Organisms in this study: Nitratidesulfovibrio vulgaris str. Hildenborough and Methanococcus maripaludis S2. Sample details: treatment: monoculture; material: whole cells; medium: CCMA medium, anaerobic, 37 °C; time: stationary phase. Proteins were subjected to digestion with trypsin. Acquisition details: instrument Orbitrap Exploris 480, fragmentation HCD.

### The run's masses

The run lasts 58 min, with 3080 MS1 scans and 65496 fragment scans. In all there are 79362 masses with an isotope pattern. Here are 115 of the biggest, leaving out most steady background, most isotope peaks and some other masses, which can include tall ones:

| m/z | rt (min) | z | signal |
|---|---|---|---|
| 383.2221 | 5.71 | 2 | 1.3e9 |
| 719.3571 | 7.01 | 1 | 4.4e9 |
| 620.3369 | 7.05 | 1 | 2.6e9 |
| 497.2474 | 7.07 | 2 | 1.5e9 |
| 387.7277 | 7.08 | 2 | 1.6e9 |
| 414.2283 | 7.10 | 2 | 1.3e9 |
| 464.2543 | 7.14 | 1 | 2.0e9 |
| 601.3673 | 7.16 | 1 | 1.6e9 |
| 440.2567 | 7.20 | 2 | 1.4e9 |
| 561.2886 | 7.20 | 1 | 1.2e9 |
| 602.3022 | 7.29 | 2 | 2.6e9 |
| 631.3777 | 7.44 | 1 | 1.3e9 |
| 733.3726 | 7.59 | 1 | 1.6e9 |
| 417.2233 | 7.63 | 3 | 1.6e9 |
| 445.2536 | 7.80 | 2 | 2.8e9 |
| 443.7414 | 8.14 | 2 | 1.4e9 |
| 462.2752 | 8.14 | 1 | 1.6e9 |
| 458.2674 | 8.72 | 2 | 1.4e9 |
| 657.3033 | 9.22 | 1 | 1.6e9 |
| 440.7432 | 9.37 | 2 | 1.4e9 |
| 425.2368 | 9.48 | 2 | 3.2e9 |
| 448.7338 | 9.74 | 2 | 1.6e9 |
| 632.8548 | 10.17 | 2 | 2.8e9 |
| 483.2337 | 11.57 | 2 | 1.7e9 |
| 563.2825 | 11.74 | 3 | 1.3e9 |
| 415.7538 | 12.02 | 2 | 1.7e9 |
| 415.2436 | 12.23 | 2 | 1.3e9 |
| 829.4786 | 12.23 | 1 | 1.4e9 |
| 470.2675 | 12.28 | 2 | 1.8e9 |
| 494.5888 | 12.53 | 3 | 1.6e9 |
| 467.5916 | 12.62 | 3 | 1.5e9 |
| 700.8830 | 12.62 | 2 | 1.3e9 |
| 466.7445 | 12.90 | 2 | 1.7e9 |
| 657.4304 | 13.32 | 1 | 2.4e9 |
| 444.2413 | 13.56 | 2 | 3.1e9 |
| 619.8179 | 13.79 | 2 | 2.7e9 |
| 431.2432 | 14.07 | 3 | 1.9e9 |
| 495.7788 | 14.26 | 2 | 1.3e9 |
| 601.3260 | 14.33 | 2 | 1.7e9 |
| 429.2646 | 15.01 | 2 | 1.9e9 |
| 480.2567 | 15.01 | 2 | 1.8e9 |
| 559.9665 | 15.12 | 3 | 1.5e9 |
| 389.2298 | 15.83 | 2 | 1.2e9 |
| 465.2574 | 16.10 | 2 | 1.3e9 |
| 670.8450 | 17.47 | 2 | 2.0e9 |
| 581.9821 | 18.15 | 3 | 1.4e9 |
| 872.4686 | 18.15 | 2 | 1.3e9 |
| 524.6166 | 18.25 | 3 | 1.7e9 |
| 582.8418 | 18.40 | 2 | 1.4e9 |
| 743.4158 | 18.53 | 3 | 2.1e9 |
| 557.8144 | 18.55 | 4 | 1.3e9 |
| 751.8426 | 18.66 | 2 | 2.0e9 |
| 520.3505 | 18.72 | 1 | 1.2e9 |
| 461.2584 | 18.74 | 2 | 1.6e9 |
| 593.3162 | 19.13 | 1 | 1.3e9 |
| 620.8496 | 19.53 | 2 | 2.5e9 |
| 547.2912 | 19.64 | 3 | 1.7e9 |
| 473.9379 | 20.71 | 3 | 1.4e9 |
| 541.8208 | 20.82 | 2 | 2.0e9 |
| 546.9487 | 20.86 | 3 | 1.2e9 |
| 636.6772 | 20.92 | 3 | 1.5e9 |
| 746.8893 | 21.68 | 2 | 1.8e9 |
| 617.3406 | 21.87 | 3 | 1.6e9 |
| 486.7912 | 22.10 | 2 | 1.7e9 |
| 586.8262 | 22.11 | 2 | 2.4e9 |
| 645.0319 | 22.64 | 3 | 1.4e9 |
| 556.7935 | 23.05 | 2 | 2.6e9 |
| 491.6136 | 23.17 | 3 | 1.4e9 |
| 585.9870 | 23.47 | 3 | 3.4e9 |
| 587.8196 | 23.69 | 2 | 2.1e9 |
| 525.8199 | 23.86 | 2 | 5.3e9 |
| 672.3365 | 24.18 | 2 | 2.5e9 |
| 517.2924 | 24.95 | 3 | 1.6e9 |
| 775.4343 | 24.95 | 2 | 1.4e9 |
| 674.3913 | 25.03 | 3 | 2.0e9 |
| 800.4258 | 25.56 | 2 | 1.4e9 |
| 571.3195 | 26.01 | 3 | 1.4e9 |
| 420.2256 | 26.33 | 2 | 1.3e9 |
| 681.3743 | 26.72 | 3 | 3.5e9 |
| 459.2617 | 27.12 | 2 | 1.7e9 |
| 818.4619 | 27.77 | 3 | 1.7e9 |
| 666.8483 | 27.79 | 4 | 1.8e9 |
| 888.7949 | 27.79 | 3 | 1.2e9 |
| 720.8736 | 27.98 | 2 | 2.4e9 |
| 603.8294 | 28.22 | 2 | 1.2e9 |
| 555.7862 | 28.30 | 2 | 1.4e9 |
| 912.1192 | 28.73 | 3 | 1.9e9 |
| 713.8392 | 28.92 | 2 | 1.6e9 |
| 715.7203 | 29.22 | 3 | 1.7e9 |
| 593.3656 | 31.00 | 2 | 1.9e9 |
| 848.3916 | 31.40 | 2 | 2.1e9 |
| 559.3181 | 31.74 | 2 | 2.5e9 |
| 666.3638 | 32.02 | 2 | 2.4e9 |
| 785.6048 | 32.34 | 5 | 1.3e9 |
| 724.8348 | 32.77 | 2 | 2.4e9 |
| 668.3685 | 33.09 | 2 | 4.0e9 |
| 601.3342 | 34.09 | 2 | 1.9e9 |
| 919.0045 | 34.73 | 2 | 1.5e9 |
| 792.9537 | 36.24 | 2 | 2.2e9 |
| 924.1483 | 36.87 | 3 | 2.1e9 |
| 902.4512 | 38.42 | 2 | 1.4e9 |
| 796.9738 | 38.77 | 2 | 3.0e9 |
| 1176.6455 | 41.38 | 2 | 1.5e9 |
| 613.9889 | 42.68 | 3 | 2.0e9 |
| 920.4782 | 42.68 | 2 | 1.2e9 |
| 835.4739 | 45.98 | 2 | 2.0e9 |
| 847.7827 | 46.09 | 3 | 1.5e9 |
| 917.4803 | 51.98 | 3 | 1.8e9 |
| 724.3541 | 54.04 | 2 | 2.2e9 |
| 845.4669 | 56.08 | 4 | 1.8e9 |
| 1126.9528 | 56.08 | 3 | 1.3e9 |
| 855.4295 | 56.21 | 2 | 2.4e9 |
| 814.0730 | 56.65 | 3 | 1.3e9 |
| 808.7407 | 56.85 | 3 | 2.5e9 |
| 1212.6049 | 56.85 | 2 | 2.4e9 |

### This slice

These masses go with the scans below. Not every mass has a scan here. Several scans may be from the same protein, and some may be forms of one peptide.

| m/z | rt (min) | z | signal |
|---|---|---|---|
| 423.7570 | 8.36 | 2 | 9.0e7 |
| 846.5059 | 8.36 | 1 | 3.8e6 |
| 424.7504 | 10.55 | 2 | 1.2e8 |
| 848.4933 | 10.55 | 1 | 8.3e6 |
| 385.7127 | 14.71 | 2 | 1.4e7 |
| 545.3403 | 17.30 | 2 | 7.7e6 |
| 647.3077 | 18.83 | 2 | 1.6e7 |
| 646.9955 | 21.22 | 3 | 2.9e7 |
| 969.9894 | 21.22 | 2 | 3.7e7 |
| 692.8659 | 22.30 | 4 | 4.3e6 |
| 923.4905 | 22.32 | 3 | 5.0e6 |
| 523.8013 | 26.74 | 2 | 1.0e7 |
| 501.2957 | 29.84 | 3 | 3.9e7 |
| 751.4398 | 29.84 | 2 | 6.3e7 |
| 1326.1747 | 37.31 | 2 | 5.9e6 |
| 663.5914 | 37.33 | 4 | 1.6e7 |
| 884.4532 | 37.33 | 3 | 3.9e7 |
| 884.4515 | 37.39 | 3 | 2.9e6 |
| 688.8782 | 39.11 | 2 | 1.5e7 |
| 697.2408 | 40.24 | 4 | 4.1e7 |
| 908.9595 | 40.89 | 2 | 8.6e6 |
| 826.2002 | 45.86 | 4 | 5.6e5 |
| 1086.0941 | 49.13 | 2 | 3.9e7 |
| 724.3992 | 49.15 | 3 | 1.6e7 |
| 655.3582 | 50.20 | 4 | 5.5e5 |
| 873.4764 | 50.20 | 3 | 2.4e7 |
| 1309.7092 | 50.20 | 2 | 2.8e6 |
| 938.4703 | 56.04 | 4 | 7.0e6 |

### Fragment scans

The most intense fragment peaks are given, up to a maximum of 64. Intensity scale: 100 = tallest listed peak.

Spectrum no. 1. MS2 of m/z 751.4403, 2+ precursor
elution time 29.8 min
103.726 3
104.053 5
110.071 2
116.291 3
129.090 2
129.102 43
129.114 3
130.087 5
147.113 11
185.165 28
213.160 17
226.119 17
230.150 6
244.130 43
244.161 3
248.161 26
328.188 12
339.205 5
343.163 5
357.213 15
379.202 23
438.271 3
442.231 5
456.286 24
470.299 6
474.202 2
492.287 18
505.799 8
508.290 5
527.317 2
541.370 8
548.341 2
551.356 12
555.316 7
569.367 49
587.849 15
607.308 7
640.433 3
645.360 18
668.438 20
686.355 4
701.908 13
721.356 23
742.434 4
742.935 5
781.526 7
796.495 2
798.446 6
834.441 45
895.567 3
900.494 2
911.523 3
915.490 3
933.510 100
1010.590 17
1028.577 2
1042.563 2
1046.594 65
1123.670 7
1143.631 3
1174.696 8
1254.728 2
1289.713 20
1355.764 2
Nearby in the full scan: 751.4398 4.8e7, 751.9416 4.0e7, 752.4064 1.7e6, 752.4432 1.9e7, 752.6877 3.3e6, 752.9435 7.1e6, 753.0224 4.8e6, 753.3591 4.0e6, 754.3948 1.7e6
Annotation: imm M at 104.053, y1-H2O at 129.102, y1-NH3 at 130.087, y1 at 147.113, a2 at 185.165, b2 at 213.160, y2-H2O at 230.150, internal DK at 244.130, y2 at 248.161, b3 at 328.188, internal IND at 343.163, internal LDK at 357.213, y3 at 379.202, b4-H2O at 438.271, internal VIND at 442.231, b4 at 456.286, internal LDKI at 470.299, internal NDIM at 474.202, y4 at 492.287, b9 2+ at 505.799, a5 at 541.370, b5-H2O at 551.356, b5 at 569.367, y10 2+ at 587.849, y5 at 607.308, y11 2+ at 645.360, b6 at 668.438, y12 2+ at 701.908, y6 at 721.356, p-H2O 2+ at 742.434, p-H2O 2+ 13C at 742.935, b7 at 781.526, y7 at 834.441, b8 at 895.567, y8-H2O at 915.490, y8 at 933.510, b9 at 1010.590, y9-H2O at 1028.577, y9 at 1046.594, b10 at 1123.670, y10 at 1174.696, y11 at 1289.713, b12 at 1355.764
Peptide: VLDKIVINDIMTK, probability 0.99
From: CBS domain Related protein (MMP0420, Q6M051)

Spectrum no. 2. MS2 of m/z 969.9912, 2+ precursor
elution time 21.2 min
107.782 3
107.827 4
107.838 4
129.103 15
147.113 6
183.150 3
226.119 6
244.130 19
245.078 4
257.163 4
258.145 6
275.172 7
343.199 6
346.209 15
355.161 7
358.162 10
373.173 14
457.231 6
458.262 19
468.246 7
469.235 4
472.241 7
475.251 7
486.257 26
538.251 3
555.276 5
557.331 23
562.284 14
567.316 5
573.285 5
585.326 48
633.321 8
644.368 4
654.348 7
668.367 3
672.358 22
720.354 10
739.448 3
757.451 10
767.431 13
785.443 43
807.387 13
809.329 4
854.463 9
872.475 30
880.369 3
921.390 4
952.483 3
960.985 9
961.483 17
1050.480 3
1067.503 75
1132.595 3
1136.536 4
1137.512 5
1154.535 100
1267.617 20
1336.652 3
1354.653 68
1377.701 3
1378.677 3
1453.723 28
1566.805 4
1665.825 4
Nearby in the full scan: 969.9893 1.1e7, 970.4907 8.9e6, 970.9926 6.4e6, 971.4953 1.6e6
Annotation: y1-H2O at 129.103, y1 at 147.113, b2-H2O at 226.119, b2 at 244.130, internal DE at 245.078, y2-H2O at 257.163, y2-NH3 at 258.145, y2 at 275.172, y3 at 346.209, b3-H2O at 355.161, internal DEI at 358.162, b3 at 373.173, internal DEIV at 457.231, a4 at 458.262, b4-H2O at 468.246, b4-NH3 at 469.235, y4 at 475.251, b4 at 486.257, a5 at 557.331, y5 at 562.284, b5-H2O at 567.316, b5 at 585.326, y6 at 633.321, b6-H2O at 654.348, b6 at 672.358, y7 at 720.354, a7 at 757.451, b7-H2O at 767.431, b7 at 785.443, y8 at 807.387, b8-H2O at 854.463, b8 at 872.475, p-H2O 2+ at 960.985, p-NH3 2+ at 961.483, y10-NH3 at 1050.480, y10 at 1067.503, b10 at 1132.595, y11-NH3 at 1137.512, y11 at 1154.535, y12 at 1267.617, y13-H2O at 1336.652, y13 at 1354.653, b13 at 1377.701, y14 at 1453.723, y15 at 1566.805
Peptide: KDEIVSISPYSSASEAQK, probability 0.99
From: CBS domain Related protein (MMP0420, Q6M051)

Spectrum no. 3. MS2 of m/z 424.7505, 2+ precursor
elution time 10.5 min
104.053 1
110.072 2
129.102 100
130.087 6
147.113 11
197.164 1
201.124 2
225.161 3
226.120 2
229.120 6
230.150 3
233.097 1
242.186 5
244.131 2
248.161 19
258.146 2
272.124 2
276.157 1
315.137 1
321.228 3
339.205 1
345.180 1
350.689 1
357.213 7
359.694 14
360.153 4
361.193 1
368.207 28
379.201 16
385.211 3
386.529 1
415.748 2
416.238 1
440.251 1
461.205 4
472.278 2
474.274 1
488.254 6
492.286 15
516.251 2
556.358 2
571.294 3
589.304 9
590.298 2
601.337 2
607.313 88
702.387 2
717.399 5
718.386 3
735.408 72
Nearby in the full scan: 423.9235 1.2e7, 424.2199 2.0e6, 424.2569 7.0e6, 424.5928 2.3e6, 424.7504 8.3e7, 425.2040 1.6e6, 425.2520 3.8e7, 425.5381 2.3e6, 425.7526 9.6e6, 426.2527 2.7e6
Annotation: imm M at 104.053, y1-H2O at 129.102, y1-NH3 at 130.087, y1 at 147.113, internal DI-CO at 201.124, b2-NH3 at 225.161, internal DI at 229.120, y2-H2O at 230.150, internal MT at 233.097, b2 at 242.186, internal KD at 244.131, y2 at 248.161, b3-H2O at 339.205, b3 at 357.213, y6-NH3 2+ at 359.694, y3-H2O at 361.193, y6 2+ at 368.207, y3 at 379.201, p-H2O 2+ at 415.748, p-NH3 2+ at 416.238, internal DIMT at 461.205, y4-H2O at 474.274, internal KDIM at 488.254, y4 at 492.286, y5-H2O at 589.304, b5 at 601.337, y5 at 607.313, b6 at 702.387, y6-H2O at 717.399, y6-NH3 at 718.386, y6 at 735.408
Peptide: IKDIMTK, probability 0.99
From: CBS domain Related protein (MMP0420, Q6M051)

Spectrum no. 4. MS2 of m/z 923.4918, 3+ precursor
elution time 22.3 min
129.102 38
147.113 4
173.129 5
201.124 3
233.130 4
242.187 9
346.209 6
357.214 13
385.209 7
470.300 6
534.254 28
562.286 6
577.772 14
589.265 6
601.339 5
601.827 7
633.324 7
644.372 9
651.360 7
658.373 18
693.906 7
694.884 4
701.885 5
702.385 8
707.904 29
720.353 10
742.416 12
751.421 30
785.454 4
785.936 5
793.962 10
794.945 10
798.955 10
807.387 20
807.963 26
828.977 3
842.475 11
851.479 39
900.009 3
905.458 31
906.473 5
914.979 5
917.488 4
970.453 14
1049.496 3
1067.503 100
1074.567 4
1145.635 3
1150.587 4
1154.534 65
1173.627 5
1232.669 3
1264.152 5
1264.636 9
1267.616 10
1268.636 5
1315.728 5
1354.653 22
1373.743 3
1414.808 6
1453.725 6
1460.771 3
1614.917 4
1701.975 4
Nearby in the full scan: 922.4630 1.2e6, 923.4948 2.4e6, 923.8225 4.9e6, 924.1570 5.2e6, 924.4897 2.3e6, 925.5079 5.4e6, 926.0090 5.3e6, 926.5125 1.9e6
Against scan 2, this peptide measures about 829.49 Da heavier. Shared peaks include scan 2's y6, y7, y8, y10, y11, y12, y13 and y14. Shifted by that mass: that scan's b4 to 1315.728 (b11 here), b5 to 1414.808 (b12 here), b7 to 1614.917 (b14 here).
Annotation: y1-H2O at 129.102, y1 at 147.113, internal SI-CO at 173.129, internal SI at 201.124, b2 at 242.187, y3 at 346.209, b3 at 357.214, internal SISP at 385.209, b4 at 470.300, y10 2+ at 534.254, y5 at 562.286, y11 2+ at 577.772, b5 at 601.339, b10 2+ at 601.827, y6 at 633.324, b11 2+ at 658.373, b6 at 702.385, b12 2+ at 707.904, y7 at 720.353, b13-H2O 2+ at 742.416, b13 2+ at 751.421, b14-H2O 2+ at 798.955, y8 at 807.387, b14 2+ at 807.963, b15-H2O 2+ at 842.475, b15 2+ at 851.479, b16 2+ at 900.009, p-H2O 3+ at 917.488, y9 at 970.453, y10-H2O at 1049.496, y10 at 1067.503, y11 at 1154.534, y12 at 1267.616, b11 at 1315.728, y13 at 1354.653, b12 at 1414.808, y14 at 1453.725, b14 at 1614.917
Peptide: IKDIMTKKDEIVSISPYSSASEAQK, probability 0.99
From: CBS domain Related protein (MMP0420, Q6M051)

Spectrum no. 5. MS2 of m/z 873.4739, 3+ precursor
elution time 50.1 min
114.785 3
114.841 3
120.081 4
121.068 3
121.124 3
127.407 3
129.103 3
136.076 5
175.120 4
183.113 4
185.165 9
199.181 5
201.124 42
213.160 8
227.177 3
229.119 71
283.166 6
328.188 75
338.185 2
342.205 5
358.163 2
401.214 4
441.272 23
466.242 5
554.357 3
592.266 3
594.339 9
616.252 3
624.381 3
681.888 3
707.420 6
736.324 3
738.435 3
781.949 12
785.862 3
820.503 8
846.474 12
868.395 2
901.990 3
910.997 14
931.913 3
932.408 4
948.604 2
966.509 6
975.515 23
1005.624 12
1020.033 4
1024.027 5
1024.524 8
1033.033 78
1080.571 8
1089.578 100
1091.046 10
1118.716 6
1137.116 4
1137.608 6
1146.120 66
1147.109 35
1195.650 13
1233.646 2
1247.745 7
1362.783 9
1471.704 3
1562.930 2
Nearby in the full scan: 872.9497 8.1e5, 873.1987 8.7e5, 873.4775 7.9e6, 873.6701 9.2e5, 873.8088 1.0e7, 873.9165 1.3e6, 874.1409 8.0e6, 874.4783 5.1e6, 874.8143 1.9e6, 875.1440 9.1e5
Annotation: imm Y at 136.076, y1 at 175.120, internal LV-CO at 185.165, internal IL-CO at 199.181, a2 at 201.124, internal LV at 213.160, internal IL at 227.177, b2 at 229.119, b3 at 328.188, y2 at 338.185, internal ILD at 342.205, internal LDE at 358.163, b4 at 441.272, y3 at 466.242, b5 at 554.357, y4 at 594.339, y10 2+ at 624.381, y11 2+ at 681.888, y5 at 707.420, y12 2+ at 738.435, y13 2+ at 781.949, y6 at 820.503, y14 2+ at 846.474, y15-H2O 2+ at 901.990, y15 2+ at 910.997, y7 at 948.604, y16-H2O 2+ at 966.509, y16 2+ at 975.515, y8 at 1005.624, y17-H2O 2+ at 1024.027, y17-NH3 2+ at 1024.524, y17 2+ at 1033.033, y18-H2O 2+ at 1080.571, y18 2+ at 1089.578, y9 at 1118.716, y19-H2O 2+ at 1137.116, y19-NH3 2+ at 1137.608, y19 2+ at 1146.120, y20 2+ at 1195.650, y10 at 1247.745, y11 at 1362.783
Peptide: DLVILDEEESIDELGKLIKQYR, probability 0.99
From: CBS domain Related protein (MMP0420, Q6M051)

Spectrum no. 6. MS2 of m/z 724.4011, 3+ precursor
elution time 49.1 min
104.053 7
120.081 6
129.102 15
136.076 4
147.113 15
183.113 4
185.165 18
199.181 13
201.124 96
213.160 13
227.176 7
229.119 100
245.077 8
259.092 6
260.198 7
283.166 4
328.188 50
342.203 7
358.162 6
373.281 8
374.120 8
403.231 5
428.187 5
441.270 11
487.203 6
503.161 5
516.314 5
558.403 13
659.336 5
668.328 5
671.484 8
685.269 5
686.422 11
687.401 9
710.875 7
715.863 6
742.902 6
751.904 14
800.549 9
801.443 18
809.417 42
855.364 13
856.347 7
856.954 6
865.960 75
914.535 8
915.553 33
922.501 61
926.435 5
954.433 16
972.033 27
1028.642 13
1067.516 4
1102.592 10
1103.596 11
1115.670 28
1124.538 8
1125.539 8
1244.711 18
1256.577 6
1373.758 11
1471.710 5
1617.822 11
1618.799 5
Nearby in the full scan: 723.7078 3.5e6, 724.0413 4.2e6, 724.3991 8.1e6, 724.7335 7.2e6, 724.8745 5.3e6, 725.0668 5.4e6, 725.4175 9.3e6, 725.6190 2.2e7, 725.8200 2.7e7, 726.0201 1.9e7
Against scan 5, this peptide measures about 447.22 Da lighter. Recurring here: scan 5's b2, b3 and b4. Moved by the same mass: that scan's y5 to 260.198 (y2 here), y6 to 373.281 (y3 here), y8 to 558.403 (y5 here), y9 to 671.484 (y6 here), y11 to 915.553 (y8 here).
Annotation: y1-H2O at 129.102, y1 at 147.113, internal LV-CO at 185.165, internal IL-CO at 199.181, a2 at 201.124, internal LV at 213.160, internal IL at 227.176, b2 at 229.119, internal DE at 245.077, internal EE at 259.092, y2 at 260.198, b3 at 328.188, internal ILD at 342.203, internal LDE at 358.162, y3 at 373.281, internal DEE at 374.120, b4 at 441.270, internal LDEE at 487.203, internal DEEE at 503.161, y5 at 558.403, y6 at 671.484, y13-H2O 2+ at 742.902, y13 2+ at 751.904, y14 2+ at 809.417, y15-H2O 2+ at 856.954, y15 2+ at 865.960, y8 at 915.553, y16 2+ at 922.501, y17 2+ at 972.033, y9 at 1028.642, y10 at 1115.670, b10-H2O at 1125.539, y11 at 1244.711, y12 at 1373.758, y14 at 1617.822
Peptide: DLVILDEEESIDELGKLIK, probability 0.99
From: CBS domain Related protein (MMP0420, Q6M051)
Probable second peptide in the scan: YYRDEQVIGMIDGILNAAK, charge 3, m/z 723.71; its peaks: y4 at 403.231, y5 at 516.314, y7 at 686.422, b6 at 855.364, y9 at 914.535, b7 at 954.433, b8 at 1067.516, y11 at 1102.592, b9 at 1124.538

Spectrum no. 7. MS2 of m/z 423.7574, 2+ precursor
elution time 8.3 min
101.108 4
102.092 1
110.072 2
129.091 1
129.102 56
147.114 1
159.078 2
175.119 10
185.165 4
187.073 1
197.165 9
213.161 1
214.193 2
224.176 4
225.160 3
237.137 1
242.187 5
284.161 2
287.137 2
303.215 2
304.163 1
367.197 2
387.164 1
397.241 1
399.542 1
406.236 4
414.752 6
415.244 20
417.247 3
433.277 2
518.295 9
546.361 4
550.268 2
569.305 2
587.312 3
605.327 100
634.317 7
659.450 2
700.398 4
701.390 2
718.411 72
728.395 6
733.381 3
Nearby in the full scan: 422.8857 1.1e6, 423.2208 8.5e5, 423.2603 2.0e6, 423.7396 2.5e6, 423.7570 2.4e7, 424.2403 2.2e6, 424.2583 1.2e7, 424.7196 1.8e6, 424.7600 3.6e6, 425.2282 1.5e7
Annotation: a1 at 101.108, y1 at 175.119, a2 at 214.193, b2-H2O at 224.176, b2-NH3 at 225.160, b2 at 242.187, y2-NH3 at 287.137, y2 at 304.163, p-H2O 2+ at 414.752, p-NH3 2+ at 415.244, y3 at 417.247, y4 at 518.295, y5-H2O at 587.312, y5 at 605.327, y6-H2O at 700.398, y6-NH3 at 701.390, y6 at 718.411
Peptide: KLSTIER, probability 0.99
From: CBS domain Related protein (MMP0420, Q6M051)

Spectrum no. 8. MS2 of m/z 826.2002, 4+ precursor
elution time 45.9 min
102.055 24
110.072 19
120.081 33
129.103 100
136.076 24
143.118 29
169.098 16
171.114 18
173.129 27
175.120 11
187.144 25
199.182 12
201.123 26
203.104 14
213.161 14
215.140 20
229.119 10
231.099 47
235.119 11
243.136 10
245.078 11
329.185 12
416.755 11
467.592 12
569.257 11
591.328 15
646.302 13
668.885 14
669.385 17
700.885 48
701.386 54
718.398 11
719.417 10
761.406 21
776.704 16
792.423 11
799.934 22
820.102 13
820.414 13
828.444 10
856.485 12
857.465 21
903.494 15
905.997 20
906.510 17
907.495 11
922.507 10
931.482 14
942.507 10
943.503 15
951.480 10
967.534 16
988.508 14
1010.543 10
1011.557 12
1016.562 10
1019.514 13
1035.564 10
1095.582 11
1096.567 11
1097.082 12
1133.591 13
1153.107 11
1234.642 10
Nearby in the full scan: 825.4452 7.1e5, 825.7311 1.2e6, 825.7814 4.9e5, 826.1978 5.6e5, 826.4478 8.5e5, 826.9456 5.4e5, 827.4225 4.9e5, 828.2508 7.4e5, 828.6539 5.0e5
Annotation: imm E at 102.055, y1-H2O at 129.103, b2 at 213.161, b12-H2O 2+ at 669.385, y7 at 761.406, b14 2+ at 799.934, b15 2+ at 856.485
Peptide: VLDKIVINDIMTKDLVILDEEESIDELGK at M+2, probability 0.30; or TINILSKENISIDYVYAFSMNDKALAVLR, probability 0.15
The fragments do not clearly separate these candidates.
From: CBS domain Related protein (MMP0420, Q6M051), if the peptide is right

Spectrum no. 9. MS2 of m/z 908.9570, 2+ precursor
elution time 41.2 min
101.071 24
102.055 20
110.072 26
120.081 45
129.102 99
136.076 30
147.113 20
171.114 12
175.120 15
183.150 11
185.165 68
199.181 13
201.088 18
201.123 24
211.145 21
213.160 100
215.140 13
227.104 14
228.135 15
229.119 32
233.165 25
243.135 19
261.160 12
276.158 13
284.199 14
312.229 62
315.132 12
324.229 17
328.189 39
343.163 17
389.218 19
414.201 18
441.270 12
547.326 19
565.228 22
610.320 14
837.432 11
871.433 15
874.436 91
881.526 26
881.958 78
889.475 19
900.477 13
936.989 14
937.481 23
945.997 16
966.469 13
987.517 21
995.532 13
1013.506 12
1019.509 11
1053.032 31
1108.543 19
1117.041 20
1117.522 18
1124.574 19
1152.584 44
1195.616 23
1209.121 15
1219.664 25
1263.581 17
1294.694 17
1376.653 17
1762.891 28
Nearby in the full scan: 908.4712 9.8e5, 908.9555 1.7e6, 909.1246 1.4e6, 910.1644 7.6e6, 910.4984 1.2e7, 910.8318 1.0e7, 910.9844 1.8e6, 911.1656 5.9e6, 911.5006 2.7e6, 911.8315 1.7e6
Against scan 6, this peptide measures about 354.28 Da lighter. Shared peaks include scan 6's b2, b3, b4 and y1.
Annotation: imm E at 102.055, y1-H2O at 129.102, y1 at 147.113, a2 at 201.123, b2 at 229.119, b3 at 328.189, b4 at 441.270, y9 at 1019.509, y11 at 1263.581, y12 at 1376.653
Peptide: DLVILDEEESIDELGK, probability 0.90
From: CBS domain Related protein (MMP0420, Q6M051)

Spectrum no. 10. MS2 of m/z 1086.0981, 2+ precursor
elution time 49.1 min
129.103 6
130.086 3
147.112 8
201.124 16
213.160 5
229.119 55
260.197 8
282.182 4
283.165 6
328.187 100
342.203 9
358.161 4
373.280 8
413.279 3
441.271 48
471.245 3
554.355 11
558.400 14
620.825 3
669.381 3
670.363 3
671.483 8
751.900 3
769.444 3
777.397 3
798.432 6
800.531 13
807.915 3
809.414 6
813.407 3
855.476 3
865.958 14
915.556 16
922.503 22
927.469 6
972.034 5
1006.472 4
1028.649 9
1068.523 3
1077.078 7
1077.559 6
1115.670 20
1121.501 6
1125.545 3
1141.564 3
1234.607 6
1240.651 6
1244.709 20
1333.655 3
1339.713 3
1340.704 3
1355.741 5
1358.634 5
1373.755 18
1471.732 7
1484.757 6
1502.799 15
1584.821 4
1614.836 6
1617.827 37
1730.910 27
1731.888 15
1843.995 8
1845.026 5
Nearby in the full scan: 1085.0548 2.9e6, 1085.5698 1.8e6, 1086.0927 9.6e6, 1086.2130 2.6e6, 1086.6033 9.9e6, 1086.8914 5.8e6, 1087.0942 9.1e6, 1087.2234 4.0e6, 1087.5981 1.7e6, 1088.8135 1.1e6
Same neutral mass as scan 6, at another charge and at about the same time. Shared peaks include scan 6's y11, y12, y13 2+, y14, y14 2+, y15 2+, y16 2+ and y17 2+.
Annotation: y1-H2O at 129.103, y1-NH3 at 130.086, y1 at 147.112, a2 at 201.124, internal LV at 213.160, b2 at 229.119, y2 at 260.197, b3 at 328.187, internal ILD at 342.203, internal LDE at 358.161, y3 at 373.280, a4 at 413.279, b4 at 441.271, internal ILDE at 471.245, b5 at 554.355, y5 at 558.400, b6 at 669.381, y6 at 671.483, y13 2+ at 751.900, b7 at 798.432, y7 at 800.531, y14 2+ at 809.414, y15 2+ at 865.958, y8 at 915.556, y16 2+ at 922.503, b8 at 927.469, y17 2+ at 972.034, p-H2O 2+ at 1077.078, y10 at 1115.670, y11 at 1244.709, y12-H2O at 1355.741, y12 at 1373.755, y13 at 1502.799, y14 at 1617.827, y15 at 1730.910, y16 at 1843.995
Peptide: DLVILDEEESIDELGKLIK, probability 0.99
From: CBS domain Related protein (MMP0420, Q6M051)

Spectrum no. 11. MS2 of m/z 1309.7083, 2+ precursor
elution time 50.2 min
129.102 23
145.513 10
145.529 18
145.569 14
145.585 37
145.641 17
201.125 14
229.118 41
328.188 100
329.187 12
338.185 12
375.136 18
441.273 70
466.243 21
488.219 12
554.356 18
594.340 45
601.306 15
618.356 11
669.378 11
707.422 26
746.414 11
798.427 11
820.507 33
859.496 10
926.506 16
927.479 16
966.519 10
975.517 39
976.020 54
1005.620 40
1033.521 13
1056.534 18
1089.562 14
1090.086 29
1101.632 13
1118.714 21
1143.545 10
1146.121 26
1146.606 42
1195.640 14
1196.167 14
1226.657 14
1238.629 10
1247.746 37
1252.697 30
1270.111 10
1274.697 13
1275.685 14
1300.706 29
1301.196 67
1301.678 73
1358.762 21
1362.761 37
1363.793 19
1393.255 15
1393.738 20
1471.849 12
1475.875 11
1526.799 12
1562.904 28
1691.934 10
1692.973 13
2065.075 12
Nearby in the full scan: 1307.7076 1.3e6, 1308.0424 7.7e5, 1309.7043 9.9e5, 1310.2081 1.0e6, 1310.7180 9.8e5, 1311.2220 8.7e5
The same neutral mass as scan 5, in a different charge state and at about the same time. Recurring here: scan 5's y8, y9, y10, y11, y16 2+, y18 2+, y19 2+ and y20 2+.
Annotation: a2 at 201.125, b2 at 229.118, b3 at 328.188, y2 at 338.185, b4 at 441.273, y3 at 466.243, b5 at 554.356, y4 at 594.340, b6 at 669.378, y5 at 707.422, b7 at 798.427, y6 at 820.507, b8 at 927.479, y16-H2O 2+ at 966.519, y16 2+ at 975.517, y16 2+ 13C at 976.020, y8 at 1005.620, y18 2+ at 1089.562, y9 at 1118.714, b10 at 1143.545, y19 2+ at 1146.121, y20 2+ at 1195.640, b11-H2O at 1238.629, y10 at 1247.746, p-H2O 2+ at 1300.706, p-NH3 2+ at 1301.196, y11 at 1362.761, y12 at 1475.875, y13 at 1562.904, y14 at 1691.934, y17 at 2065.075
Peptide: DLVILDEEESIDELGKLIKQYR, probability 0.99
From: CBS domain Related protein (MMP0420, Q6M051)

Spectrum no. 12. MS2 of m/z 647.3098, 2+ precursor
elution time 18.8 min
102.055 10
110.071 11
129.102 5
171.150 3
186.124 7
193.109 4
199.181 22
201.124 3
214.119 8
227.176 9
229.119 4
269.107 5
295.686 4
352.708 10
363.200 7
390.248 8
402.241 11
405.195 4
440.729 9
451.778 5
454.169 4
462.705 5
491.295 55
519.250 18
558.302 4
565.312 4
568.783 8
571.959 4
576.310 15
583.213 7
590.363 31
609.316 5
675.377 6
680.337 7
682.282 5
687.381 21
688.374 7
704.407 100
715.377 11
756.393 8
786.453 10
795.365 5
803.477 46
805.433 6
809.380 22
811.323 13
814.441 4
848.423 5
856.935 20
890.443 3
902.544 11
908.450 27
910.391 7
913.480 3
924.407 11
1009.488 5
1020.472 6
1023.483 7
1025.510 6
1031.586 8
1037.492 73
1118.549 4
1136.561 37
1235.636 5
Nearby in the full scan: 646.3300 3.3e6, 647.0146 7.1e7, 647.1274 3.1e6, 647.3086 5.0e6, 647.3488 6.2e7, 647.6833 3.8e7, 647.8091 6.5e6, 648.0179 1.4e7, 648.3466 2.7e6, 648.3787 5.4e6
Annotation: imm H at 110.071, y1-H2O at 129.102, b2 at 269.107, y7 at 805.433, y9 at 1025.510
Peptide: HMGYPVFNSNK, probability 0.60
From: CBS domain Related protein (MMP0420, Q6M051), if the peptide is right
Probable second peptide in the scan: LLSNHDEVEVVNVTSRK, charge 3, m/z 647.02; its peaks: b2 at 227.176, y3 at 390.248, y4 at 491.295, b5 at 565.312, y5 at 590.363, b6 at 680.337, y6 at 704.407, y7 at 803.477, b7 at 809.380, y8 at 902.544, b8 at 908.450, y9 at 1031.586, b9 at 1037.492, b10 at 1136.561

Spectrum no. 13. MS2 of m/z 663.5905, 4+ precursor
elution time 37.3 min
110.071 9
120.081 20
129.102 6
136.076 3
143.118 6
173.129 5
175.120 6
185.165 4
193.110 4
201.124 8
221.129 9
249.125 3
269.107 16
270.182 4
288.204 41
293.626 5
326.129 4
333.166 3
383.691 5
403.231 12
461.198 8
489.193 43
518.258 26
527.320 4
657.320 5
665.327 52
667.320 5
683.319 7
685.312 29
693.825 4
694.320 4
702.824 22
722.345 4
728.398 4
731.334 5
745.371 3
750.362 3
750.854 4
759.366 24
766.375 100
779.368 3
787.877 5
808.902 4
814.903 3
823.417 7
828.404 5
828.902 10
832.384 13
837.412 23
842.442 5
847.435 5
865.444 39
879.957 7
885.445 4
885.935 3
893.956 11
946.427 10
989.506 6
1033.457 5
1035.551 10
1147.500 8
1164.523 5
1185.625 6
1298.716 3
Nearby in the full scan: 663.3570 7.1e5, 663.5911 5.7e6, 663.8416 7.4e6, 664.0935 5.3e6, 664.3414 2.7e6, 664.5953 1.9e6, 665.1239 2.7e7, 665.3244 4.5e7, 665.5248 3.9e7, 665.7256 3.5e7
Annotation: imm H at 110.071, imm F at 120.081, imm Y at 136.076, internal VT-CO at 173.129, y1 at 175.120, internal VT at 201.124, internal TF-CO at 221.129, internal TF at 249.125, b2 at 269.107, internal LVG at 270.182, y2 at 288.204, b5 2+ at 293.626, b3 at 326.129, y5 2+ at 333.166, y6 2+ at 383.691, y3 at 403.231, a4 at 461.198, b4 at 489.193, y4 at 518.258, a6 at 657.320, y5 at 665.327, b6 at 685.312, b12-H2O 2+ at 693.825, b12-H2O 2+ 13C at 694.320, b12 2+ at 702.824, b13-NH3 2+ at 750.854, b13 2+ at 759.366, y6 at 766.375, b14 2+ at 808.902, b15-H2O 2+ at 828.404, b15-NH3 2+ at 828.902, b7 at 832.384, b15 2+ at 837.412, y7-H2O at 847.435, y7 at 865.444, b16-NH3 2+ at 885.445, b16 2+ at 893.956, b8 at 946.427, b9 at 1033.457, y9 at 1035.551, b10 at 1147.500
Peptide: HMGYPVFNSNKELVGIVTFDDLR, probability 0.99
From: CBS domain Related protein (MMP0420, Q6M051)

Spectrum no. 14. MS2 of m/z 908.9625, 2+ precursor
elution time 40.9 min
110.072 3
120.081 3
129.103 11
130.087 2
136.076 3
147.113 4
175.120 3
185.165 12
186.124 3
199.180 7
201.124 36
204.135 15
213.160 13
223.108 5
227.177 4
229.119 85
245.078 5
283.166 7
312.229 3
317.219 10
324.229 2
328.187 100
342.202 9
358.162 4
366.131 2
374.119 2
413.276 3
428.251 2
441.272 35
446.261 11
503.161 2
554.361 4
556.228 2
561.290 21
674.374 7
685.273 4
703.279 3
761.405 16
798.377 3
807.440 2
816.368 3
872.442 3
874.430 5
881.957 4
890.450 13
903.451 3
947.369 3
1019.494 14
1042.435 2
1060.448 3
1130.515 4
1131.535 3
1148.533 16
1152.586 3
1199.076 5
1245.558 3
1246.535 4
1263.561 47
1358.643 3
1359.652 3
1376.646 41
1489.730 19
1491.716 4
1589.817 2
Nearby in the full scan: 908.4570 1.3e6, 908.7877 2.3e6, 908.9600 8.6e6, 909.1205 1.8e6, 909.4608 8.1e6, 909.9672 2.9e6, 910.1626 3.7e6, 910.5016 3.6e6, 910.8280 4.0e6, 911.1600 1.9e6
The same precursor as scan 9 and at about the same time. Shared peaks include that scan's b2, b3, b4, y1, y9, y11 and y12.
Annotation: y1-H2O at 129.103, y1-NH3 at 130.087, y1 at 147.113, internal LV-CO at 185.165, y2-H2O at 186.124, internal IL-CO at 199.180, a2 at 201.124, y2 at 204.135, internal LV at 213.160, internal IL at 227.177, b2 at 229.119, internal DE at 245.078, y3 at 317.219, b3 at 328.187, internal ILD at 342.202, internal LDE at 358.162, internal DEE at 374.119, a4 at 413.276, y4-H2O at 428.251, b4 at 441.272, y4 at 446.261, internal DEEE at 503.161, b5 at 554.361, y5 at 561.290, y6 at 674.374, y7 at 761.405, y8-H2O at 872.442, y8 at 890.450, y9 at 1019.494, y10-H2O at 1130.515, y10 at 1148.533, y11-H2O at 1245.558, y11-NH3 at 1246.535, y11 at 1263.561, y12-H2O at 1358.643, y12-H2O 13C at 1359.652, y12 at 1376.646, y13 at 1489.730
Peptide: DLVILDEEESIDELGK, probability 0.99
From: CBS domain Related protein (MMP0420, Q6M051)

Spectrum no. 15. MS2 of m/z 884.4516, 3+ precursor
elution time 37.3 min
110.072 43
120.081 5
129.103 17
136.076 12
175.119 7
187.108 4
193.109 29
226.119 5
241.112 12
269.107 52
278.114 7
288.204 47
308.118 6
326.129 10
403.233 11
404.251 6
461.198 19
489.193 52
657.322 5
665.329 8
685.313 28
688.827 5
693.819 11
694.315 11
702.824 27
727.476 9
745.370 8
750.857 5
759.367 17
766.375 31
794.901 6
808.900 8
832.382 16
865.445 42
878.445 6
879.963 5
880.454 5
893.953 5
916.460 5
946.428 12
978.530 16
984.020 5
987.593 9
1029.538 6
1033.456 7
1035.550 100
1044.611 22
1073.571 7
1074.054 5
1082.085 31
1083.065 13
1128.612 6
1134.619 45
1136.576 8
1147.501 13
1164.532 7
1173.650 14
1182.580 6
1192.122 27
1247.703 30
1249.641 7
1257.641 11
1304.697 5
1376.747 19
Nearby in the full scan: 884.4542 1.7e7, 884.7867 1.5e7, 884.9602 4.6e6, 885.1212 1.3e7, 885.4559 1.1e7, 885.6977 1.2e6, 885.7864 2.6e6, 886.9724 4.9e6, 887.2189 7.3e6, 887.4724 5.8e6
The same neutral mass as scan 13, at another charge and at about the same time. The peaks in common include scan 13's b16 2+, y1, y2, y3, y5, y6, y7 and y9.
Annotation: imm H at 110.072, imm F at 120.081, imm Y at 136.076, y1 at 175.119, a2 at 241.112, b2 at 269.107, y2 at 288.204, b3-H2O at 308.118, b3 at 326.129, y3 at 403.233, a4 at 461.198, b4 at 489.193, a6 at 657.322, y5 at 665.329, b6 at 685.313, b12-H2O 2+ at 693.819, b12-NH3 2+ at 694.315, b12 2+ at 702.824, b13-NH3 2+ at 750.857, b13 2+ at 759.367, y6 at 766.375, b14 2+ at 808.900, b7 at 832.382, y7 at 865.445, p-H2O 3+ at 878.445, b16 2+ at 893.953, b8 at 946.428, y8 at 978.530, y17 2+ at 984.020, b9 at 1033.456, y9 at 1035.550, y19-NH3 2+ at 1073.571, y19 2+ at 1082.085, y10 at 1134.619, b10 at 1147.501, b21 2+ at 1182.580, y21 2+ at 1192.122, y11 at 1247.703, y22 2+ at 1257.641, y12 at 1376.747
Peptide: HMGYPVFNSNKELVGIVTFDDLR, probability 0.99
From: CBS domain Related protein (MMP0420, Q6M051)
Probable second peptide in the scan: SVYNMEGPYPLILGSK, charge 2, m/z 884.46; its peaks: b2 at 187.108, y4 at 404.251, y7 at 727.476, y9 at 987.593, y10 at 1044.611, y11 at 1173.650, y12 at 1304.697

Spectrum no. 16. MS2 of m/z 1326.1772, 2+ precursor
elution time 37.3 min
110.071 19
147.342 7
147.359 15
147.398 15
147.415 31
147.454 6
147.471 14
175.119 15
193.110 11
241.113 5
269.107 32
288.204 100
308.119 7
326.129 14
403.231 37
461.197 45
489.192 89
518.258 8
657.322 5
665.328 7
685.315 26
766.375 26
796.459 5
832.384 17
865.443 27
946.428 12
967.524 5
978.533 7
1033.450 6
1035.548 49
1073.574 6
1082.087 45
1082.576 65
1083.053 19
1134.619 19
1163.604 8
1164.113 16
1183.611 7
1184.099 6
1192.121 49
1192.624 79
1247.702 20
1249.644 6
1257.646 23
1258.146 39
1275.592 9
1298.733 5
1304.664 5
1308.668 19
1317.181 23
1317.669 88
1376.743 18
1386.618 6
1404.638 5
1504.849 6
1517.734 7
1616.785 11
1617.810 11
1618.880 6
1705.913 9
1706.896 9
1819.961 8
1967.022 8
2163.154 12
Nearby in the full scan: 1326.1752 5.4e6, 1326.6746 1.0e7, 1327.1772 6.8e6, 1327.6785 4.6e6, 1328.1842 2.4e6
The same neutral mass as scan 15, in a different charge state and at about the same time. The peaks in common include scan 15's y8, y9, y10, y11, y12, y19 2+, y21 2+ and y22 2+.
Annotation: imm H at 110.071, y1 at 175.119, a2 at 241.113, b2 at 269.107, y2 at 288.204, b3-H2O at 308.119, b3 at 326.129, y3 at 403.231, a4 at 461.197, b4 at 489.192, y4 at 518.258, a6 at 657.322, y5 at 665.328, b6 at 685.315, y6 at 766.375, b7 at 832.384, y7 at 865.443, b8 at 946.428, y8 at 978.533, b9 at 1033.450, y9 at 1035.548, y19-NH3 2+ at 1073.574, y19 2+ at 1082.087, y10 at 1134.619, y20 2+ at 1163.604, y20 2+ 13C at 1164.113, y21-NH3 2+ at 1183.611, y21 2+ at 1192.121, y21 2+ 13C at 1192.624, y11 at 1247.702, y22 2+ at 1257.646, y22 2+ 13C at 1258.146, b11 at 1275.592, p-NH3 2+ at 1317.669, y12 at 1376.743, b12-H2O at 1386.618, b12 at 1404.638, y13 at 1504.849, b13 at 1517.734, b14 at 1616.785, y14 at 1618.880, y15 at 1705.913, y16 at 1819.961, y17 at 1967.022, y19 at 2163.154
Peptide: HMGYPVFNSNKELVGIVTFDDLR, probability 0.99
From: CBS domain Related protein (MMP0420, Q6M051)

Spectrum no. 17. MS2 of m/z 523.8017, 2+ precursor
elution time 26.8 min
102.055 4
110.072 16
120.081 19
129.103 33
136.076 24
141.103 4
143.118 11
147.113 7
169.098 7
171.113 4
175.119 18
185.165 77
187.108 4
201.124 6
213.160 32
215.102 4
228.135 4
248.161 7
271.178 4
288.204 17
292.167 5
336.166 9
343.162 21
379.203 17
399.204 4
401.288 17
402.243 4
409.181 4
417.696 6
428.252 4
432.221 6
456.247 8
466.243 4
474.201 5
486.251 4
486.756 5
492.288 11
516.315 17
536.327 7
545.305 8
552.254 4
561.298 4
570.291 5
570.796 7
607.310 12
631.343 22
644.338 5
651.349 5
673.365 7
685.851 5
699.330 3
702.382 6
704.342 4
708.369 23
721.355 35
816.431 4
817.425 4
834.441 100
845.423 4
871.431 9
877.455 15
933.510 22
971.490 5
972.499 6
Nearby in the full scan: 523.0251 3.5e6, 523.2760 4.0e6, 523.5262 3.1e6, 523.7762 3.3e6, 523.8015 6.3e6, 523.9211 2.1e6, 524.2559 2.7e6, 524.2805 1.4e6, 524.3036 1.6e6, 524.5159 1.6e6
Compared with scan 1, the neutral mass is about 455.28 Da lighter. Recurring here: scan 1's y1, y2, y3, y4, y5, y6, y7 and y8. Shifted by that mass: scan 1's b6 to 213.160 (b2 here).
Annotation: y1-H2O at 129.103, y1 at 147.113, a2 at 185.165, b2 at 213.160, internal IN at 228.135, y2 at 248.161, internal IND at 343.162, y3 at 379.203, internal INDI at 456.247, internal NDIM at 474.201, y4 at 492.288, y5 at 607.310, y6 at 721.355, y7-H2O at 816.431, y7 at 834.441, y8 at 933.510
Peptide: IVINDIMTK, probability 0.99
From: CBS domain Related protein (MMP0420, Q6M051)
Probable second peptide in the scan: VDYKTGAVHPAFTADDLIR, charge 4, m/z 523.03; its peaks: y1 at 175.119, b2 at 215.102, y2 at 288.204, y3 at 401.288, y4 at 516.315, y5 at 631.343, y6 at 702.382, b9 at 971.490

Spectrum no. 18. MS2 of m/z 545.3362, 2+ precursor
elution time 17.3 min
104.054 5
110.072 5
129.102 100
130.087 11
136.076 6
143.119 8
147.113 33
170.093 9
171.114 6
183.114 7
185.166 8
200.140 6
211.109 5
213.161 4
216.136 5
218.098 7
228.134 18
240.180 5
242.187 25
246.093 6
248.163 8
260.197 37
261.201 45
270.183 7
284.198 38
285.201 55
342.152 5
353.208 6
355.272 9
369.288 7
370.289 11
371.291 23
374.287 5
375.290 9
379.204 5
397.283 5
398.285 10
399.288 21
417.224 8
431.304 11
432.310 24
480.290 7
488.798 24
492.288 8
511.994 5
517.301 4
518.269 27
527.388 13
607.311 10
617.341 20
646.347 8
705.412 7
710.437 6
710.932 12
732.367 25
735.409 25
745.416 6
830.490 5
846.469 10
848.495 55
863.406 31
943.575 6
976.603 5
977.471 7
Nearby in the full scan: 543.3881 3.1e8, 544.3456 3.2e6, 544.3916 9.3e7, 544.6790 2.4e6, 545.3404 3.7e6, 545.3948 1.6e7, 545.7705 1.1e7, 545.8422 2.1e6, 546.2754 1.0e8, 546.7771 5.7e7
Relative to scan 3, the neutral mass is about 241.17 Da heavier. Recurring here: scan 3's b2, y1, y2, y3, y4, y5 and y6. Moved by the same mass, divided by the ion's charge: scan 3's b6 to 943.575 (b8 here), y6 2+ to 488.798 (y8 2+ here).
Annotation: imm M at 104.054, y1-H2O at 129.102, y1-NH3 at 130.087, y1 at 147.113, b2 at 242.187, y2 at 248.163, b3 at 355.272, y3 at 379.204, y8-NH3 2+ at 480.290, y8 2+ at 488.798, y4 at 492.288, y5 at 607.311, y6 at 735.409, y7-H2O at 830.490, y7 at 848.495, b8 at 943.575, y8 at 976.603
Peptide: LKIKDIMTK, probability 0.90
From: CBS domain Related protein (MMP0420, Q6M051)
Probable second peptide in the scan: LNMDVTGNAR, charge 2, m/z 545.77; its peaks: b2 at 228.134, y4 at 417.224, y5 at 518.269, y6 at 617.341, y7 at 732.367, y8 at 863.406

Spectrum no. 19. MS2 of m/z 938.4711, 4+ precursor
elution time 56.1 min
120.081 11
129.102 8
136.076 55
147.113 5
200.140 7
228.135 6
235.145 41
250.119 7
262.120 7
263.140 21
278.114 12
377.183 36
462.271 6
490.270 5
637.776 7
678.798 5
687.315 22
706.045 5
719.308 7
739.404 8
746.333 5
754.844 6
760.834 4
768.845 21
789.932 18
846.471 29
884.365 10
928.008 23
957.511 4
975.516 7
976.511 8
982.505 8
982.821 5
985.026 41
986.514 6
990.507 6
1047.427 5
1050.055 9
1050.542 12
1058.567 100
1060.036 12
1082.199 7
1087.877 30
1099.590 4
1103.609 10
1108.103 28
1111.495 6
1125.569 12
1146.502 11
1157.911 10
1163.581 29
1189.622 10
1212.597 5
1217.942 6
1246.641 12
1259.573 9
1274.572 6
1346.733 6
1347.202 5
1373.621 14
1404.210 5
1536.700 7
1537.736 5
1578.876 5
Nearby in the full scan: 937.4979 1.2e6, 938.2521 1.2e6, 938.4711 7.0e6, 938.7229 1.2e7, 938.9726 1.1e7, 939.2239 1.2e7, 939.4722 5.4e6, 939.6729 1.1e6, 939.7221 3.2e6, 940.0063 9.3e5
Annotation: imm F at 120.081, y1-H2O at 129.102, imm Y at 136.076, y1 at 147.113, internal NI-CO at 200.140, internal NI at 228.135, a2 at 235.145, internal YN-CO at 250.119, internal FN at 262.120, b2 at 263.140, internal YN at 278.114, b3 at 377.183, a4 at 462.271, b4 at 490.270, b12-NH3 2+ at 678.798, b12 2+ at 687.315, y17 3+ at 706.045, y12 2+ at 739.404, b13 2+ at 768.845, y13 2+ at 789.932, y7 at 846.471, y15 2+ at 928.008, y8-H2O at 957.511, y8 at 975.516, y16-NH3 2+ at 976.511, y16 2+ at 985.026, y17-NH3 2+ at 1050.055, y17 2+ at 1058.567, y27 3+ at 1087.877, y18-NH3 2+ at 1099.590, y9 at 1103.609, y18 2+ at 1108.103, y28 3+ at 1125.569, b10 at 1146.502, y29 3+ at 1163.581, y19 2+ at 1189.622, y30 3+ at 1217.942, y20 2+ at 1246.641, b11 at 1259.573, y11-NH3 at 1346.733, b12 at 1373.621, y23 2+ at 1404.210, b13 at 1536.700, y13 at 1578.876
Peptide: VYNIGMEHDSINYVFNYITNFIKESERDLVK, probability 0.99
From: CBS domain Related protein (MMP0420, Q6M051)

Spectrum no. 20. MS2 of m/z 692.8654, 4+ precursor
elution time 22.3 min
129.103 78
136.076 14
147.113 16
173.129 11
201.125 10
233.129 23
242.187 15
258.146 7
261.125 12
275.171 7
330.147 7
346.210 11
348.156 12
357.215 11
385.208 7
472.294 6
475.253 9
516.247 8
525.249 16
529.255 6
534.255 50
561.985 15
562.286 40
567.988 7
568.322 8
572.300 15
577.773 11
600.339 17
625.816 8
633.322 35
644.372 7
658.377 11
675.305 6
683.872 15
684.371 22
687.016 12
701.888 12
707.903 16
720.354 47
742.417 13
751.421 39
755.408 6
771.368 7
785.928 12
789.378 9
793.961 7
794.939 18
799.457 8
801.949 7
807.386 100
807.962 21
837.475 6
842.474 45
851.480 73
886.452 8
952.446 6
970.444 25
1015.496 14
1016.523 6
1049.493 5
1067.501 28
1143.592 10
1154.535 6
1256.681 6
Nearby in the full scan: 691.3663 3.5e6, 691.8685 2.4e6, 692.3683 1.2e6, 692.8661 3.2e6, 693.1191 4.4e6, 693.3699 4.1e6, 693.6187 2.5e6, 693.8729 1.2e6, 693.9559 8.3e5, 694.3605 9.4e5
Same neutral mass as scan 4, at another charge and at about the same time. Recurring here: scan 4's y6, y7, y8, y9, y10, y10 2+, y11 and y11 2+.
Annotation: y1-H2O at 129.103, imm Y at 136.076, y1 at 147.113, internal SI-CO at 173.129, internal SI at 201.125, internal PY-CO at 233.129, b2 at 242.187, y2-NH3 at 258.146, internal PY at 261.125, y2 at 275.171, internal SPY-H2O at 330.147, y3 at 346.210, internal SPY at 348.156, b3 at 357.215, internal SISP at 385.208, y4 at 475.253, y10-H2O 2+ at 525.249, y10 2+ at 534.255, y5 at 562.286, b15 3+ at 567.988, b15 3+ 13C at 568.322, y11 2+ at 577.773, b16 3+ at 600.339, y6 at 633.322, b6-H2O at 684.371, b12 2+ at 707.903, y7 at 720.354, b13-H2O 2+ at 742.417, b13 2+ at 751.421, y8-H2O at 789.378, b14-NH3 2+ at 799.457, y8 at 807.386, b14 2+ at 807.962, b15-H2O 2+ at 842.474, b15 2+ at 851.480, y9-H2O at 952.446, y9 at 970.444, y10-H2O at 1049.493, y10 at 1067.501, y11 at 1154.535
Peptide: IKDIMTKKDEIVSISPYSSASEAQK, probability 0.99
From: CBS domain Related protein (MMP0420, Q6M051)

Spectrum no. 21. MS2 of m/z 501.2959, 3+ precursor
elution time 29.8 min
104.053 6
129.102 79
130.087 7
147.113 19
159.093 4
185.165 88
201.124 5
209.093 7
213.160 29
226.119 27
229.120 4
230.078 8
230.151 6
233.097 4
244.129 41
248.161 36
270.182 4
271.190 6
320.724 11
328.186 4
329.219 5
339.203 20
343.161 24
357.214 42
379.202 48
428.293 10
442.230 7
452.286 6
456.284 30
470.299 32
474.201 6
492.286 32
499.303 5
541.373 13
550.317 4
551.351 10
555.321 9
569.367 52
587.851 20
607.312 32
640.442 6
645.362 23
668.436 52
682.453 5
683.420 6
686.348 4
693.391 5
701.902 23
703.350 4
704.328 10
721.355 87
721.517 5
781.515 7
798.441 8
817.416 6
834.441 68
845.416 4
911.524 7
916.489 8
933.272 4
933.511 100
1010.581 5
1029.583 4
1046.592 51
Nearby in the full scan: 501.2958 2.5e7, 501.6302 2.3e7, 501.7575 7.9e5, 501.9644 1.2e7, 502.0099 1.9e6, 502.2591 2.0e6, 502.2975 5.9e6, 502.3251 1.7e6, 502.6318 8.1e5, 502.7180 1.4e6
Same neutral mass as scan 1, at another charge and at about the same time. Recurring here: that scan's y5, y6, y7, y8, y9, y10 2+, y11 2+ and y12 2+.
Annotation: imm M at 104.053, y1-H2O at 129.102, y1-NH3 at 130.087, y1 at 147.113, a2 at 185.165, internal LD-CO at 201.124, b2 at 213.160, internal LD at 229.120, internal ND at 230.078, y2-H2O at 230.151, internal MT at 233.097, internal DK at 244.129, y2 at 248.161, b3 at 328.186, internal IND at 343.161, internal LDK at 357.214, y3 at 379.202, internal VIND at 442.230, b4 at 456.284, internal LDKI at 470.299, internal NDIM at 474.201, y4 at 492.286, a5 at 541.373, b5-H2O at 551.351, b5 at 569.367, y10 2+ at 587.851, y5 at 607.312, a6 at 640.442, y11 2+ at 645.362, b6 at 668.436, y12-NH3 2+ at 693.391, y12 2+ at 701.902, y6-H2O at 703.350, y6-NH3 at 704.328, y6 at 721.355, b7 at 781.515, y7-NH3 at 817.416, y7 at 834.441, y8-NH3 at 916.489, y8 at 933.511, b9 at 1010.581, y9 at 1046.592
Peptide: VLDKIVINDIMTK, probability 0.99
From: CBS domain Related protein (MMP0420, Q6M051)

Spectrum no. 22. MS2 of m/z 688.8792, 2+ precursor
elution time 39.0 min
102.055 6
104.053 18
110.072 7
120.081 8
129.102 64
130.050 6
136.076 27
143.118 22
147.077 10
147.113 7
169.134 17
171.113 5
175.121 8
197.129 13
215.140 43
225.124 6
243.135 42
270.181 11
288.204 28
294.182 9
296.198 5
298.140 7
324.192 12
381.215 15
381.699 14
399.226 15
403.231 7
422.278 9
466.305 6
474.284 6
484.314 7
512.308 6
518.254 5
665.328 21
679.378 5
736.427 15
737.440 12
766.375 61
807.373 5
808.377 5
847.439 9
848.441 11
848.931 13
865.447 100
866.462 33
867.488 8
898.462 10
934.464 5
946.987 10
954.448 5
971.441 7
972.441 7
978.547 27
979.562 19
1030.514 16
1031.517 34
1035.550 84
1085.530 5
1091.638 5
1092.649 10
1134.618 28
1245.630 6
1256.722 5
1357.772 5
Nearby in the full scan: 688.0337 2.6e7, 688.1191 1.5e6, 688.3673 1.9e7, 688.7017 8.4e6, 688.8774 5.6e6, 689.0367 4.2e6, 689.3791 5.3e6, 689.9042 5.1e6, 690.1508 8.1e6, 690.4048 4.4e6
Compared with scan 13, the neutral mass is about 1274.59 Da lighter. Recurring here: that scan's y1, y2, y3, y4, y5, y6, y7 and y9.
Annotation: a1 at 102.055, imm F at 120.081, internal GI-CO at 143.118, internal GI at 171.113, y1 at 175.121, a2 at 215.140, b2-H2O at 225.124, b2 at 243.135, internal LVG at 270.181, y2 at 288.204, b3-H2O at 324.192, b4-H2O at 381.215, b4 at 399.226, y3 at 403.231, a5 at 484.314, b5 at 512.308, y4 at 518.254, y5 at 665.328, y6 at 766.375, y7-H2O at 847.439, y7 at 865.447, y9 at 1035.550, y10 at 1134.618
Peptide: ELVGIVTFDDLR, probability 0.99
From: CBS domain Related protein (MMP0420, Q6M051)

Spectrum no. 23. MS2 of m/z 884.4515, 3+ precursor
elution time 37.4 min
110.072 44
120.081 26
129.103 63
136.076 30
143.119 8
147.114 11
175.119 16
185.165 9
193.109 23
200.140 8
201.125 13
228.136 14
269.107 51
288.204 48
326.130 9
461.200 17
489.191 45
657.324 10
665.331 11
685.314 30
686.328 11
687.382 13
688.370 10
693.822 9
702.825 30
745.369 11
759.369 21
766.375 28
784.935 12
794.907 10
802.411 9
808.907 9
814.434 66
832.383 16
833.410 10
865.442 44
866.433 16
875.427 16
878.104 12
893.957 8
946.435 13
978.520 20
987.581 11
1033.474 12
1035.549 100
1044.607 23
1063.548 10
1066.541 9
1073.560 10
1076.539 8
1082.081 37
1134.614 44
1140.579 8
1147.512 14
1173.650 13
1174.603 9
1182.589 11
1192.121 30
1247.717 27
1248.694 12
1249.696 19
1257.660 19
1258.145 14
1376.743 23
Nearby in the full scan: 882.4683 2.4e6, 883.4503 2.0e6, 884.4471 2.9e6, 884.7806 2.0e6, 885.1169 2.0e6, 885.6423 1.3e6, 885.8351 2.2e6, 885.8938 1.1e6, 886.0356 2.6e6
Same neutral mass as scan 13, at another charge and at about the same time. Recurring here: that scan's b14 2+, b16 2+, y1, y2, y5, y6, y7 and y9.
Annotation: imm H at 110.072, imm F at 120.081, imm Y at 136.076, y1 at 175.119, internal VT at 201.125, b2 at 269.107, y2 at 288.204, b3 at 326.130, a4 at 461.200, b4 at 489.191, a6 at 657.324, y5 at 665.331, b6 at 685.314, b12-H2O 2+ at 693.822, b12 2+ at 702.825, b13 2+ at 759.369, y6 at 766.375, b14 2+ at 808.907, b7 at 832.383, y7 at 865.442, b16 2+ at 893.957, b8 at 946.435, y8 at 978.520, b9 at 1033.474, y9 at 1035.549, y19-NH3 2+ at 1073.560, y19 2+ at 1082.081, y10 at 1134.614, b10 at 1147.512, b21 2+ at 1182.589, y21 2+ at 1192.121, y11 at 1247.717, y22 2+ at 1257.660, y12 at 1376.743
Peptide: HMGYPVFNSNKELVGIVTFDDLR, probability 0.99
From: CBS domain Related protein (MMP0420, Q6M051)

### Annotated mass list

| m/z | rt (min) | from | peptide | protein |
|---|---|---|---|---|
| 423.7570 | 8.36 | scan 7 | KLSTIER | CBS domain Related protein (Q6M051) |
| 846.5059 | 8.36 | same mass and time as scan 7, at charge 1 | KLSTIER | CBS domain Related protein (Q6M051) |
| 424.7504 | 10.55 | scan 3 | IKDIMTK | CBS domain Related protein (Q6M051) |
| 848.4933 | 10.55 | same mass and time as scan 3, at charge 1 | IKDIMTK | CBS domain Related protein (Q6M051) |
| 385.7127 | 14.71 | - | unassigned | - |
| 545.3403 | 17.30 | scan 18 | LKIKDIMTK | CBS domain Related protein (Q6M051) |
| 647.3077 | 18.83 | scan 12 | HMGYPVFNSNK (uncertain) | CBS domain Related protein (Q6M051), if the peptide is right |
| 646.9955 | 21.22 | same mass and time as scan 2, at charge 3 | KDEIVSISPYSSASEAQK | CBS domain Related protein (Q6M051) |
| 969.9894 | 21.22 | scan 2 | KDEIVSISPYSSASEAQK | CBS domain Related protein (Q6M051) |
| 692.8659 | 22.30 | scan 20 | IKDIMTKKDEIVSISPYSSASEAQK | CBS domain Related protein (Q6M051) |
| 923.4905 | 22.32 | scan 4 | IKDIMTKKDEIVSISPYSSASEAQK | CBS domain Related protein (Q6M051) |
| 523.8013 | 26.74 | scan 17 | IVINDIMTK | CBS domain Related protein (Q6M051) |
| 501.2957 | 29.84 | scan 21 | VLDKIVINDIMTK | CBS domain Related protein (Q6M051) |
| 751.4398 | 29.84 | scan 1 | VLDKIVINDIMTK | CBS domain Related protein (Q6M051) |
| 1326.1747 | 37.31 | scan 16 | HMGYPVFNSNKELVGIVTFDDLR | CBS domain Related protein (Q6M051) |
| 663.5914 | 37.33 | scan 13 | HMGYPVFNSNKELVGIVTFDDLR | CBS domain Related protein (Q6M051) |
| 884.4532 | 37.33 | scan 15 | HMGYPVFNSNKELVGIVTFDDLR | CBS domain Related protein (Q6M051) |
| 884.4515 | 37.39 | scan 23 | HMGYPVFNSNKELVGIVTFDDLR | CBS domain Related protein (Q6M051) |
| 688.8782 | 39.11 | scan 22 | ELVGIVTFDDLR | CBS domain Related protein (Q6M051) |
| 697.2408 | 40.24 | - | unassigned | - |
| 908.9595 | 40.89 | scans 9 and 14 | DLVILDEEESIDELGK | CBS domain Related protein (Q6M051) |
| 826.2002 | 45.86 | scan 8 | VLDKIVINDIMTKDLVILDEEESIDELGK at M+2 (only a guess) | CBS domain Related protein (Q6M051), if the peptide is right |
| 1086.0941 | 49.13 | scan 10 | DLVILDEEESIDELGKLIK | CBS domain Related protein (Q6M051) |
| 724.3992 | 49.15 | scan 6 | DLVILDEEESIDELGKLIK | CBS domain Related protein (Q6M051) |
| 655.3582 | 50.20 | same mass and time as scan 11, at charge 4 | DLVILDEEESIDELGKLIKQYR | CBS domain Related protein (Q6M051) |
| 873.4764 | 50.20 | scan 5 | DLVILDEEESIDELGKLIKQYR | CBS domain Related protein (Q6M051) |
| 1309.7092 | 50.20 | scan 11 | DLVILDEEESIDELGKLIKQYR | CBS domain Related protein (Q6M051) |
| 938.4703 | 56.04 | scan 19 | VYNIGMEHDSINYVFNYITNFIKESERDLVK | CBS domain Related protein (Q6M051) |

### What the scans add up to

- Scans 1, 2, 3, 4, 5, 6, 7, 9, 10, 11, 13, 14, 15, 16, 17, 18, 19, 20, 21, 22 and 23: 13 peptides of CBS domain Related protein (MMP0420, Q6M051). These scans cover residues 5-42, 48-105 and 117-143 of its 321 residues. Scans 8 and 12 may belong here too.